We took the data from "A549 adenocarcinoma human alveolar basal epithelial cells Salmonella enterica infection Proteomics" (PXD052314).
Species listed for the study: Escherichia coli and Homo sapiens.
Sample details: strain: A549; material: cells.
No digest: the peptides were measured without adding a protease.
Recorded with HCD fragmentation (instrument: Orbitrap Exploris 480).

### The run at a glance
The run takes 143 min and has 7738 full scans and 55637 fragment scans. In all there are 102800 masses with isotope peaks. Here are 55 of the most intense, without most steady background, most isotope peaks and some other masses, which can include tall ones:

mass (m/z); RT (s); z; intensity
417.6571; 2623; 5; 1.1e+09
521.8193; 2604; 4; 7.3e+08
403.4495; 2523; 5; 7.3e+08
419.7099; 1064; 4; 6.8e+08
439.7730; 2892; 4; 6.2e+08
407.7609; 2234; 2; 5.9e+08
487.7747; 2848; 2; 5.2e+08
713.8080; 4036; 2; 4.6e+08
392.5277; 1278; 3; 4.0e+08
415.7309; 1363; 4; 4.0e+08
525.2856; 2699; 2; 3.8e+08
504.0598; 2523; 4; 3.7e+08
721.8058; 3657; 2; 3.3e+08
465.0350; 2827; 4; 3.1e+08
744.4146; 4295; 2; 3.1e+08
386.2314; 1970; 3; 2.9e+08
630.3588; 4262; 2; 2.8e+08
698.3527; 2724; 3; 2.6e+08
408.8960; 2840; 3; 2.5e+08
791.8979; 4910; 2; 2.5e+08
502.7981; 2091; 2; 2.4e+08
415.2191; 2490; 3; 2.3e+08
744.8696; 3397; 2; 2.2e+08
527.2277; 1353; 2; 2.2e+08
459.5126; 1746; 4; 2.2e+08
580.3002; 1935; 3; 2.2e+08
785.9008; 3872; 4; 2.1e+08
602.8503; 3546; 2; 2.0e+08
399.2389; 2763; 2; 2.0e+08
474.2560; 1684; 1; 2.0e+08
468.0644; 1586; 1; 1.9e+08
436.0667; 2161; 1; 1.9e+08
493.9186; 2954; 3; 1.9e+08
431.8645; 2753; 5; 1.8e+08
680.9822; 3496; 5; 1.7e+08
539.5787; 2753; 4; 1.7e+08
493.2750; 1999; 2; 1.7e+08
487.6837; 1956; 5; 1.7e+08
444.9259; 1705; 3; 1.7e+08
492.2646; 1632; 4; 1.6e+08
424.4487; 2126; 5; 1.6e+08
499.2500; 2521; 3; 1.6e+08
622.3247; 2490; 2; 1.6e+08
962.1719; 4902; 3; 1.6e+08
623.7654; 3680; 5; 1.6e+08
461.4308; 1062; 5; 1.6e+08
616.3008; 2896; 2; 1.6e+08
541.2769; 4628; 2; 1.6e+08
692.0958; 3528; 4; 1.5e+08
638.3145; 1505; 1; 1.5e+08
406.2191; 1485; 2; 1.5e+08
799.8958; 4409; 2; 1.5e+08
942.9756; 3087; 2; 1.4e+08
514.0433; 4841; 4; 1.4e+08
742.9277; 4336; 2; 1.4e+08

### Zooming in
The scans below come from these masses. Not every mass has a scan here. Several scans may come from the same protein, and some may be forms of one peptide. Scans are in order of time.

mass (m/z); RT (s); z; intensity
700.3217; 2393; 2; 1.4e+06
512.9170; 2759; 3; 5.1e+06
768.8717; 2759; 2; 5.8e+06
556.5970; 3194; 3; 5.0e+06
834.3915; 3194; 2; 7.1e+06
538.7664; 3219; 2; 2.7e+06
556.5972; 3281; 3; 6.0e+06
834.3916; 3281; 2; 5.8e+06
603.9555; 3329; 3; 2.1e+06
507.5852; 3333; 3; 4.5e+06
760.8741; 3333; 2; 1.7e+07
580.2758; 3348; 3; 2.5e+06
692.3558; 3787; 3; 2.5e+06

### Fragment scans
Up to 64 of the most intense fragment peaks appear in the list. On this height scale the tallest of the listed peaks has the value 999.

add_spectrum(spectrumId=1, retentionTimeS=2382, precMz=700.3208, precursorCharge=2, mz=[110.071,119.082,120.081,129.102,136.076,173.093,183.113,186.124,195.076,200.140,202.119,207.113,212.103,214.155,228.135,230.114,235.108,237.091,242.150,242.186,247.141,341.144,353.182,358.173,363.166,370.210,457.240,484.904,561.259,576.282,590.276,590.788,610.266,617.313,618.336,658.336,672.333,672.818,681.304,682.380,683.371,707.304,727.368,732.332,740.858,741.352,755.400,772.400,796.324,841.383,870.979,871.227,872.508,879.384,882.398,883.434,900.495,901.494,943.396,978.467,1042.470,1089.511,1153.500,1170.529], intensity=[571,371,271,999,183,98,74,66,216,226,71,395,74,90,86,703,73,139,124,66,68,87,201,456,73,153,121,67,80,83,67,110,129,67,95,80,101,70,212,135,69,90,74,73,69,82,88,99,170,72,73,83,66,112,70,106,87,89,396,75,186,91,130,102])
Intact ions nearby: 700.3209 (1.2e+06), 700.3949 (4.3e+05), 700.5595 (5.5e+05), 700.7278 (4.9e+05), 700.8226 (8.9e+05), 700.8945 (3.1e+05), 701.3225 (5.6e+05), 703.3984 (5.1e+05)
Peak labels: 120.081 -> F immonium, 202.119 -> a2, 212.103 -> b2-H2O, 230.114 -> b2, 341.144 -> b3-NH3, 358.173 -> b3, 457.240 -> b4, 590.276 -> b10++, 610.266 -> y5, 681.304 -> y6, 732.332 -> y7-CH4SO, 796.324 -> y7, 943.396 -> y8, 978.467 -> y9-CH4SO, 1042.470 -> y9, 1153.500 -> y10-NH3, 1170.529 -> y10
Top candidate: TQQVFDAKNM(+15.99)MA (confidence 55%); else TQQVFDAKNMM(+15.99)A (confidence 45%)
Positional isomers that this scan does not fully resolve.

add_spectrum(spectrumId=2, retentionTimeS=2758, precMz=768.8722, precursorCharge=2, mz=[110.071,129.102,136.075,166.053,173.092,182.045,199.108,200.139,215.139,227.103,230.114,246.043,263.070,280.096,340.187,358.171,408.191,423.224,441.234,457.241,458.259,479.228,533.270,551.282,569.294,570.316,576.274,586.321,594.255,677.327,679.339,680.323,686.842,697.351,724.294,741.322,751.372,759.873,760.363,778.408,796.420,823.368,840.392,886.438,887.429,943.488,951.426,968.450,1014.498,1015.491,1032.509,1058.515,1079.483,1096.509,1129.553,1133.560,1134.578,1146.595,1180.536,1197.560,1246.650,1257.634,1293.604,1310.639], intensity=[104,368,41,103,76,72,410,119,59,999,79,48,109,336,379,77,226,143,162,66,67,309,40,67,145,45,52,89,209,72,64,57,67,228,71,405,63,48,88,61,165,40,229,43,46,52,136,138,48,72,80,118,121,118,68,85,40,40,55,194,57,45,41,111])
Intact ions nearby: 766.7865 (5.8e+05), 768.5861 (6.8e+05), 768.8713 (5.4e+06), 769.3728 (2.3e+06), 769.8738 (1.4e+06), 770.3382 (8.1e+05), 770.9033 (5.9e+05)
Peak labels: 166.053 -> y1, 199.108 -> a2, 200.139 -> internal AK, 215.139 -> internal LT, 227.103 -> b2, 230.114 -> internal TQ, 263.070 -> y2-NH3, 280.096 -> y2, 340.187 -> b3, 358.171 -> internal TQQ, 408.191 -> y3, 423.224 -> b4-H2O, 441.234 -> b4, 457.241 -> internal TQQV, 479.228 -> y4, 551.282 -> b5-H2O, 569.294 -> b5, 594.255 -> y5, 677.327 -> y6-CH4SO, 679.339 -> b6-H2O, 680.323 -> b6-NH3, 697.351 -> b6, 724.294 -> y6-NH3, 741.322 -> y6, 759.873 -> precursor-H2O++, 760.363 -> precursor-NH3++, 778.408 -> b7-H2O, 796.420 -> b7, 823.368 -> y7-NH3, 840.392 -> y7, 943.488 -> b8, 951.426 -> y8-NH3, 968.450 -> y8, 1032.509 -> y9-CH4SO, 1058.515 -> b9, 1079.483 -> y9-NH3, 1096.509 -> y9, 1129.553 -> b10, 1133.560 -> y10-CH4SO, 1180.536 -> y10-NH3, 1197.560 -> y10, 1246.650 -> y11-CH4SO, 1293.604 -> y11-NH3, 1310.639 -> y11
Top candidate: PELTQQVFDAKNM(+15.99) (confidence 99%)

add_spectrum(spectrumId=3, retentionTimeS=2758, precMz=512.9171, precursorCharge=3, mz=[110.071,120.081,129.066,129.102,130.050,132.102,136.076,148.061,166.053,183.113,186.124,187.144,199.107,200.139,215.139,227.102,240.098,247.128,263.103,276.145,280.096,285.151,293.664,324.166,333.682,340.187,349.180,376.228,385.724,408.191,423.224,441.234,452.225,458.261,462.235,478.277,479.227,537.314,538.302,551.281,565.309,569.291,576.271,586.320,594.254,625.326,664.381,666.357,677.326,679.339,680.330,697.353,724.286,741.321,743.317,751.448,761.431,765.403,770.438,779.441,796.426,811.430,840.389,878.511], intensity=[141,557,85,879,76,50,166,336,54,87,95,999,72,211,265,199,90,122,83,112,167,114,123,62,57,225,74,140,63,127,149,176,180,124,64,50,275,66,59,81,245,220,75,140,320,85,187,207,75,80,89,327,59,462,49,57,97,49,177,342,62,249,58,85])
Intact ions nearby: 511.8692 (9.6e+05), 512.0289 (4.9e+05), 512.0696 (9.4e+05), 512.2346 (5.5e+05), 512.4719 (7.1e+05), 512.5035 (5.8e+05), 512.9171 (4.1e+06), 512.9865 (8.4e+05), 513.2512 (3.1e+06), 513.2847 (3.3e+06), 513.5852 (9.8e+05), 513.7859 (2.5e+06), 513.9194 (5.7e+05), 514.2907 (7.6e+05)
Same neutral mass as scan 2, at another charge and at about the same time. Shared peaks include scan 2's b7, y1, y2, y3, y4, y5, y6 and y7.
Peak labels: 120.081 -> F immonium, 166.053 -> y1, 199.107 -> a2, 227.102 -> b2, 280.096 -> y2, 340.187 -> b3, 408.191 -> y3, 423.224 -> b4-H2O, 441.234 -> b4, 462.235 -> internal FDAK, 479.227 -> y4, 551.281 -> b5-H2O, 569.291 -> b5, 594.254 -> y5, 677.326 -> y6-CH4SO, 679.339 -> b6-H2O, 680.330 -> b6-NH3, 697.353 -> b6, 741.321 -> y6, 796.426 -> b7, 840.389 -> y7
Top candidate: PELTQQVFDAKNM(+15.99) (confidence 99%)

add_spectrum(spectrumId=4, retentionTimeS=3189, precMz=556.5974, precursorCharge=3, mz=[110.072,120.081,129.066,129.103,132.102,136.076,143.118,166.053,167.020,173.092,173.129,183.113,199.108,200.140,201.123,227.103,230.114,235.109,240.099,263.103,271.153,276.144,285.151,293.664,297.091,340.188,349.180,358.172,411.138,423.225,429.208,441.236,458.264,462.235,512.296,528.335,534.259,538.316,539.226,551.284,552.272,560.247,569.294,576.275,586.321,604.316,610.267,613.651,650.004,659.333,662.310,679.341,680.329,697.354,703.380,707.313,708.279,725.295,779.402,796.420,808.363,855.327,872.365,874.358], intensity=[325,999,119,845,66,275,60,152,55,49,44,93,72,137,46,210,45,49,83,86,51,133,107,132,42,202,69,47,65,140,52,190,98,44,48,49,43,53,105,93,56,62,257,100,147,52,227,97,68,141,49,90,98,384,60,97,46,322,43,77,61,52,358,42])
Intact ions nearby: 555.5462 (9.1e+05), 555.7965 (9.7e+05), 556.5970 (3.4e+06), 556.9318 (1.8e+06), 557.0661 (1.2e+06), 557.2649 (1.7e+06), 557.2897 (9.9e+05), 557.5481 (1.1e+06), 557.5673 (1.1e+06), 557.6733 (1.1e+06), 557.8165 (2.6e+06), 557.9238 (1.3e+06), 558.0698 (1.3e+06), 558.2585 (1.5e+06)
Relative to scan 2, this peptide measures about 131.04 Da heavier. Recurring here: scan 2's b2, b3, b4, b5, b6, b7 and y1. Moved by the same mass: scan 2's y2 to 411.138 (y3 here), y4 to 610.267 (y5 here), y5 to 725.295 (y6 here), y6 to 872.365 (y7 here).
Peak labels: 120.081 -> F immonium, 166.053 -> y1, 199.108 -> a2, 200.140 -> internal AK, 227.103 -> b2, 230.114 -> internal TQ, 235.109 -> internal FD-CO, 263.103 -> internal FD, 297.091 -> y2, 340.188 -> b3, 358.172 -> internal TQQ, 411.138 -> y3, 423.225 -> b4-H2O, 429.208 -> internal DAKN, 441.236 -> b4, 462.235 -> internal FDAK, 551.284 -> b5-H2O, 552.272 -> b5-NH3, 569.294 -> b5, 610.267 -> y5, 679.341 -> b6-H2O, 680.329 -> b6-NH3, 697.354 -> b6, 725.295 -> y6, 796.420 -> b7, 808.363 -> y7-CH4SO, 872.365 -> y7
Top candidate: PELTQQVFDAKNMM(+15.99) (confidence 95%); else PELTQQVFDAKNM(+15.99)M (confidence 5%)
Positional isomers that this scan does not fully resolve.

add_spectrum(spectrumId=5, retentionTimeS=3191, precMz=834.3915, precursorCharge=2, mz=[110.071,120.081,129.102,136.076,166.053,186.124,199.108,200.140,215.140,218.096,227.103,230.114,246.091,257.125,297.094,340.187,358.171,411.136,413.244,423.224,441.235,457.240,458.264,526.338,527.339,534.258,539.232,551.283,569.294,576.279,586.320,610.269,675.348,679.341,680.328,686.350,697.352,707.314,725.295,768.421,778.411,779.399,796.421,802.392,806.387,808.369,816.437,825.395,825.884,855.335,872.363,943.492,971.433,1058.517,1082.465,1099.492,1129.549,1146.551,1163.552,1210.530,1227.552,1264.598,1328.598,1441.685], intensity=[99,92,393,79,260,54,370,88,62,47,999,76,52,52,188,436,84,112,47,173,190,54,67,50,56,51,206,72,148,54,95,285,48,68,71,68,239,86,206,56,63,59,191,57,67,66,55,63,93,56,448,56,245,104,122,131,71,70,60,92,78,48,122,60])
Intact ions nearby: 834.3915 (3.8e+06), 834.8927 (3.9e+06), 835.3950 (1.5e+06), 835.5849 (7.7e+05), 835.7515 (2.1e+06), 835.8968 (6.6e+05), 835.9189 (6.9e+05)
Same neutral mass as scan 4, at another charge and at about the same time. The peaks in common include that scan's b6, b7, y1, y2, y3, y5, y6 and y7.
Peak labels: 120.081 -> F immonium, 166.053 -> y1, 199.108 -> a2, 200.140 -> internal AK, 215.140 -> internal LT, 218.096 -> internal NM-CO, 227.103 -> b2, 230.114 -> internal TQ, 246.091 -> internal NM, 257.125 -> internal QQ, 297.094 -> y2, 340.187 -> b3, 358.171 -> internal TQQ, 411.136 -> y3, 423.224 -> b4-H2O, 441.235 -> b4, 457.240 -> internal TQQV, 539.232 -> y4, 551.283 -> b5-H2O, 569.294 -> b5, 610.269 -> y5, 679.341 -> b6-H2O, 680.328 -> b6-NH3, 686.350 -> b12++, 697.352 -> b6, 725.295 -> y6, 768.421 -> a7, 778.411 -> b7-H2O, 779.399 -> b7-NH3, 796.421 -> b7, 802.392 -> precursor-CH4SO++, 808.369 -> y7-CH4SO, 825.395 -> precursor-H2O++, 825.884 -> precursor-NH3++, 855.335 -> y7-NH3, 872.363 -> y7, 943.492 -> b8, 971.433 -> y8, 1058.517 -> b9, 1082.465 -> y9-NH3, 1099.492 -> y9, 1129.549 -> b10, 1163.552 -> y10-CH4SO, 1210.530 -> y10-NH3, 1227.552 -> y10, 1264.598 -> y11-CH4SO, 1328.598 -> y11, 1441.685 -> y12
Top candidate: PELTQQVFDAKNMM(+15.99) (confidence 98%)

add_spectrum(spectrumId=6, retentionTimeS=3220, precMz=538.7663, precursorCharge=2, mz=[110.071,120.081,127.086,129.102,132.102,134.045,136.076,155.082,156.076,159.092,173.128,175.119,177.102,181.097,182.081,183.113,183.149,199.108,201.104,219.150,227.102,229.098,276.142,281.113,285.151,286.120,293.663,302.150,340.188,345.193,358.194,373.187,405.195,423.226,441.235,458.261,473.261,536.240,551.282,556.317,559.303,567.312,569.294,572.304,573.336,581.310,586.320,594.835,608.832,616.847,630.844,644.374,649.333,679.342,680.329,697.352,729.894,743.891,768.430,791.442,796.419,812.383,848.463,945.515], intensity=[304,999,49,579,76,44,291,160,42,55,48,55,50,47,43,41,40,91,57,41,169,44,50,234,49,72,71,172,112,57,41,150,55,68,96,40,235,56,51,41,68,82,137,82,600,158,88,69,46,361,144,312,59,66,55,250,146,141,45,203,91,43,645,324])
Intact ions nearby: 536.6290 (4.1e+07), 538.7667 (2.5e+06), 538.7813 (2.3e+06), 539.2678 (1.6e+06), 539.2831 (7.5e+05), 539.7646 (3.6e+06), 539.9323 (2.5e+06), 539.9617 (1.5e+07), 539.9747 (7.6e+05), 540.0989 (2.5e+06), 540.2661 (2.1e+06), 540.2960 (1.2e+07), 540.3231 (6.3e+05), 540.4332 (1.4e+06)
Relative to scan 3, the neutral mass is about 460.21 Da lighter. The peaks in common include scan 3's b2, b3, b4, b5, b6 and b7. Shifted by that mass: that scan's y5 to 134.045 (y1 here), y6 to 281.113 (y2 here).
Peak labels: 120.081 -> F immonium, 134.045 -> y1, 199.108 -> a2, 227.102 -> b2, 281.113 -> y2, 340.188 -> b3, 423.226 -> b4-H2O, 441.235 -> b4, 551.282 -> b5-H2O, 569.294 -> b5, 679.342 -> b6-H2O, 680.329 -> b6-NH3, 697.352 -> b6, 768.430 -> a7, 796.419 -> b7
Top candidate: PELTQQVFD (confidence 99%)
Probably mixed in: MPGFAPLTSR/2 at m/z 538.78, with 175.119 -> y1, 286.120 -> b3, 573.336 -> y5, 644.374 -> y6, 791.442 -> y7, 848.463 -> y8, 945.515 -> y9

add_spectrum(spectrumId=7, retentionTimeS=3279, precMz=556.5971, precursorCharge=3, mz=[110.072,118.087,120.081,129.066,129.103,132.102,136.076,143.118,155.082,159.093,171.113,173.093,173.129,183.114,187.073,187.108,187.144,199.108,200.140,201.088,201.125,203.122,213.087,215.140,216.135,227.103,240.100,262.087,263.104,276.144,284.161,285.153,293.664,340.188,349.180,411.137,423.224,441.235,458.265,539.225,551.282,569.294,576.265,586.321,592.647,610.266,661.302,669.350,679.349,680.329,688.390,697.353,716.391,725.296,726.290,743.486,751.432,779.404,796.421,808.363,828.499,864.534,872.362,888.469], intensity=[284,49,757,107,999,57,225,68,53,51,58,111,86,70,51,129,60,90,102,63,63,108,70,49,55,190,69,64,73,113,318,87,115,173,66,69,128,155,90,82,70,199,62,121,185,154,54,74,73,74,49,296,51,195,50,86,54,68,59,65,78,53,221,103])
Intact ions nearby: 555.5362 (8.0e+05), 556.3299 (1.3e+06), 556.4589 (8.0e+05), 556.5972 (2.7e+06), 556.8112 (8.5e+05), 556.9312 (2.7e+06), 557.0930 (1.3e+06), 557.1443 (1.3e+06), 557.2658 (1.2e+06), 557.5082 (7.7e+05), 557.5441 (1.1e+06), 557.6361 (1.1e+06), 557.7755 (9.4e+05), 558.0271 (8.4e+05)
Same precursor as scan 4. A modification may sit on another residue here, which would move the fragments between the two sites. The peaks in common include that scan's b4, b5, b6, b7, y3, y5, y6 and y7.
Peak labels: 120.081 -> F immonium, 199.108 -> a2, 227.103 -> b2, 340.188 -> b3, 411.137 -> y3, 423.224 -> b4-H2O, 441.235 -> b4, 551.282 -> b5-H2O, 569.294 -> b5, 610.266 -> y5, 661.302 -> y6-CH4SO, 680.329 -> b6-NH3, 697.353 -> b6, 725.296 -> y6, 796.421 -> b7, 808.363 -> y7-CH4SO, 872.362 -> y7
Top candidate: PELTQQVFDAKNM(+15.99)M (confidence 75%); else PELTQQVFDAKNMM(+15.99) (confidence 25%)
Positional isomers that this scan does not fully resolve.

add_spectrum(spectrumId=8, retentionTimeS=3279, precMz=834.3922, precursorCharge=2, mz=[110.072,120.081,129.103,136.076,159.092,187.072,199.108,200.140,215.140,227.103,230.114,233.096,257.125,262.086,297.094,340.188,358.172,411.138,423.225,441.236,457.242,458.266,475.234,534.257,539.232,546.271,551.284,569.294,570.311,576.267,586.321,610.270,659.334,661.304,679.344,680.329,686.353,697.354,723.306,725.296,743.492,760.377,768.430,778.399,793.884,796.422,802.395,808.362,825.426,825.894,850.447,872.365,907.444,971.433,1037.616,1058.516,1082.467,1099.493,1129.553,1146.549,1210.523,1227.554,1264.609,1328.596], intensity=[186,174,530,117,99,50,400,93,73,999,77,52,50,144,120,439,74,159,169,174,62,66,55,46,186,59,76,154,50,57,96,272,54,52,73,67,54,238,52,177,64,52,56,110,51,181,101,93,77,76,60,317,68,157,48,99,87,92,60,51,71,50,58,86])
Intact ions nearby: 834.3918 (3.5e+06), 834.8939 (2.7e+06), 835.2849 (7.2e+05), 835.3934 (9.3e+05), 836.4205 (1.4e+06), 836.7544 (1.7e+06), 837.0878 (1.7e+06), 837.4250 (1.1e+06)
Same neutral mass as scan 4, in a different charge state. Recurring here: scan 4's b5, b6, b7, y2, y3, y5, y6 and y7.
Peak labels: 120.081 -> F immonium, 187.072 -> internal DA, 199.108 -> a2, 200.140 -> internal AK, 215.140 -> internal LT, 227.103 -> b2, 230.114 -> internal TQ, 233.096 -> y2-CH4SO, 257.125 -> internal QQ, 297.094 -> y2, 340.188 -> b3, 358.172 -> internal TQQ, 411.138 -> y3, 423.225 -> b4-H2O, 441.236 -> b4, 457.242 -> internal TQQV, 475.234 -> y4-CH4SO, 539.232 -> y4, 546.271 -> y5-CH4SO, 551.284 -> b5-H2O, 569.294 -> b5, 610.270 -> y5, 679.344 -> b6-H2O, 680.329 -> b6-NH3, 686.353 -> b12++, 697.354 -> b6, 725.296 -> y6, 768.430 -> a7, 796.422 -> b7, 802.395 -> precursor-CH4SO++, 808.362 -> y7-CH4SO, 872.365 -> y7, 971.433 -> y8, 1058.516 -> b9, 1082.467 -> y9-NH3, 1099.493 -> y9, 1129.553 -> b10, 1210.523 -> y10-NH3, 1227.554 -> y10, 1264.609 -> y11-CH4SO, 1328.596 -> y11
Top candidate: PELTQQVFDAKNMM(+15.99) (confidence 60%); else PELTQQVFDAKNM(+15.99)M (confidence 35%)
Positional isomers that this scan does not fully resolve.

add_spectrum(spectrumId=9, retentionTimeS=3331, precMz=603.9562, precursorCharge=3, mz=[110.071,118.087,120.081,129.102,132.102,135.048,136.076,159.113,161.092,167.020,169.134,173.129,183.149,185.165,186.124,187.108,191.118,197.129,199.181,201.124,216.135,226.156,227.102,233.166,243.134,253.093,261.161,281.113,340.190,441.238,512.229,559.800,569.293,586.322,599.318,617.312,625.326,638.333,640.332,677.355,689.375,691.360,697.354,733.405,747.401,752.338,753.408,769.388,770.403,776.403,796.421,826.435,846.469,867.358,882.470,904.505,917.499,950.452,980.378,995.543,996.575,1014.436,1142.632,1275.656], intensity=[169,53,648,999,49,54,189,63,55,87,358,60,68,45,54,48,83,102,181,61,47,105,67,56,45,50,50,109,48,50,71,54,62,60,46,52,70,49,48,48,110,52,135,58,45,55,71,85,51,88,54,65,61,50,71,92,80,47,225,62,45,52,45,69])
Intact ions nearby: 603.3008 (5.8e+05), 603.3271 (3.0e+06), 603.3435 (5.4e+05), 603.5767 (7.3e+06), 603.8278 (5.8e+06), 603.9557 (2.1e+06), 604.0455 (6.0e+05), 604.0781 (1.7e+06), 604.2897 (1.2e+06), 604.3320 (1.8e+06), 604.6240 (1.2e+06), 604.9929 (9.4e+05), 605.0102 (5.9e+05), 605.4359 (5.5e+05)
Relative to scan 4, this peptide measures about 142.08 Da heavier. Recurring here: scan 4's b2, b3, b4, b5, b6 and b7. Moved by the same mass: scan 4's y5 to 752.338 (y7 here), y6 to 867.358 (y8 here), y7 to 1014.436 (y9 here).
Peak labels: 120.081 -> F immonium, 161.092 -> y2, 227.102 -> b2, 340.190 -> b3, 441.238 -> b4, 569.293 -> b5, 617.312 -> y6-CH4SO, 677.355 -> b12-H2O++, 697.354 -> b6, 752.338 -> y7, 796.421 -> b7, 867.358 -> y8, 1014.436 -> y9
Top candidate: PELTQQVFDAKNMM(+15.99)AA (confidence 50%); else PELTQQVFDAKNM(+15.99)MAA (confidence 50%)
Positional isomers that this scan does not fully resolve.

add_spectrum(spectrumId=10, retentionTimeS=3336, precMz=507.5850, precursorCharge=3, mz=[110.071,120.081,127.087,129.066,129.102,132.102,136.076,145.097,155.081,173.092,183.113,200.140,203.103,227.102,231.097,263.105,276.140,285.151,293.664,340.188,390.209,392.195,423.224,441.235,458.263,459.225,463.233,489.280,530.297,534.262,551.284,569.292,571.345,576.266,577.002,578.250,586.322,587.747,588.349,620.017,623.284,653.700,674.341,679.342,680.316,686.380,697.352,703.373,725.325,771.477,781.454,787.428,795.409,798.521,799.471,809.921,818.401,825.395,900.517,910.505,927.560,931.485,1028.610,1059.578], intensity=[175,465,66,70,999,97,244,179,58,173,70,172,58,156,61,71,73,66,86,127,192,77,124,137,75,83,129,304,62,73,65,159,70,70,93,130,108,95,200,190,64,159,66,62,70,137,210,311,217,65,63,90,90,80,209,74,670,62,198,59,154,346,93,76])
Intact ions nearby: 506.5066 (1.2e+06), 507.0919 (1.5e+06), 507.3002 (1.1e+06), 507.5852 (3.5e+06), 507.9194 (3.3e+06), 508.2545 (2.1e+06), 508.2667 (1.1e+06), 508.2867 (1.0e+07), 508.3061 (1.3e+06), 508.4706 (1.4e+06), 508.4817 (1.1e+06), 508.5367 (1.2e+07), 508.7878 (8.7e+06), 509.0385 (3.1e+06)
Compared with scan 3, the neutral mass is about 16.00 Da lighter. Recurring here: scan 3's b2, b3, b4, b5 and b6. Shifted by that mass: that scan's y3 to 392.195, y4 to 463.233, y5 to 578.250, y6 to 725.325.
Peak labels: 120.081 -> F immonium, 227.102 -> b2, 340.188 -> b3, 392.195 -> y3, 423.224 -> b4-H2O, 441.235 -> b4, 463.233 -> y4, 551.284 -> b5-H2O, 569.292 -> b5, 578.250 -> y5, 679.342 -> b6-H2O, 680.316 -> b6-NH3, 697.352 -> b6, 725.325 -> y6
Top candidate: PELTQQVFDAKNM (confidence 99%)
Probably mixed in: ATETVRSILKIDDVVNTR/4 at m/z 508.29, with 173.092 -> b2, 390.209 -> y3, 489.280 -> y4, 588.349 -> y5, 703.373 -> y6, 818.401 -> y7, 931.485 -> y8, 1059.578 -> y9

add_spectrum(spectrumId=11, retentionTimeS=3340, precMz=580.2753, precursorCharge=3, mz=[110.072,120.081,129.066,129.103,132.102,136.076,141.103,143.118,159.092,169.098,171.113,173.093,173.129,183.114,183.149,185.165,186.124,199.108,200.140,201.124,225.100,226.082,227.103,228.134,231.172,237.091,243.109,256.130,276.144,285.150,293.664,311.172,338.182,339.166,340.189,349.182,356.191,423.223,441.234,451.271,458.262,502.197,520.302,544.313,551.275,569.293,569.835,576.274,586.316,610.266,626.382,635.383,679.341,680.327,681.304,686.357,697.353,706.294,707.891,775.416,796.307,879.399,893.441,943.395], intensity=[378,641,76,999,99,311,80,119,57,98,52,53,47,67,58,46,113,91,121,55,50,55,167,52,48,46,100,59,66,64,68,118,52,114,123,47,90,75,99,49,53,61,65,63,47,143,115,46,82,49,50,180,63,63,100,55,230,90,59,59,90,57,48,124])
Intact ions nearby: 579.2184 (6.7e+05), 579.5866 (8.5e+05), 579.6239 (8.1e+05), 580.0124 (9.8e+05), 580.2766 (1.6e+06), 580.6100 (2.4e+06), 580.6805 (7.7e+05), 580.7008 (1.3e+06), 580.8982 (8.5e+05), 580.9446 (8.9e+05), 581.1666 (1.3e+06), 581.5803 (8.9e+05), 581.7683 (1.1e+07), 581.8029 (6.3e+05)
Compared with scan 4, this peptide measures about 71.03 Da heavier. The peaks in common include scan 4's b2, b3, b4, b5 and b6. Shifted by that mass: scan 4's y1 to 237.091 (y2 here), y5 to 681.304 (y6 here), y7 to 943.395 (y8 here).
Peak labels: 120.081 -> F immonium, 173.093 -> y2-CH4SO, 199.108 -> a2, 227.103 -> b2, 237.091 -> y2, 340.189 -> b3, 356.191 -> internal QQV, 423.223 -> b4-H2O, 441.234 -> b4, 551.275 -> b5-H2O, 569.293 -> b5, 610.266 -> y5, 679.341 -> b6-H2O, 680.327 -> b6-NH3, 681.304 -> y6, 686.357 -> b12++, 697.353 -> b6, 879.399 -> y8-CH4SO, 943.395 -> y8
Top candidate: PELTQQVFDAKNMM(+15.99)A (confidence 85%); else PELTQQVFDAKNM(+15.99)MA (confidence 15%)
Positional isomers that this scan does not fully resolve.

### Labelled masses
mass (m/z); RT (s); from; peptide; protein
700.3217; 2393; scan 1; TQQVFDAKNM(+15.99)MA (site uncertain); TUBB
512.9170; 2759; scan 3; PELTQQVFDAKNM(+15.99); TUBB
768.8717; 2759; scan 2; PELTQQVFDAKNM(+15.99); TUBB
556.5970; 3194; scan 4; PELTQQVFDAKNMM(+15.99) (site uncertain); TUBB
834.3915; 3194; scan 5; PELTQQVFDAKNMM(+15.99); TUBB
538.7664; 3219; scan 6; PELTQQVFD; TUBB
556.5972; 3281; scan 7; PELTQQVFDAKNM(+15.99)M (site uncertain); TUBB
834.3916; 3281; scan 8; PELTQQVFDAKNMM(+15.99) (site uncertain); TUBB
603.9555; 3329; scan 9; PELTQQVFDAKNMM(+15.99)AA (site uncertain); TUBB
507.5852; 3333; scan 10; PELTQQVFDAKNM; TUBB
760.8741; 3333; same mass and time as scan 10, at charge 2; PELTQQVFDAKNM; TUBB
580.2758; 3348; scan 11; PELTQQVFDAKNMM(+15.99)A (site uncertain); TUBB
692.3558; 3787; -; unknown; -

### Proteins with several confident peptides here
- Scans 1, 2, 3, 4, 5, 6, 7, 8, 9, 10 and 11: 6 peptides of Tubulin beta chain (TUBB, P07437). These scans cover residues 287-302 of its 444 residues.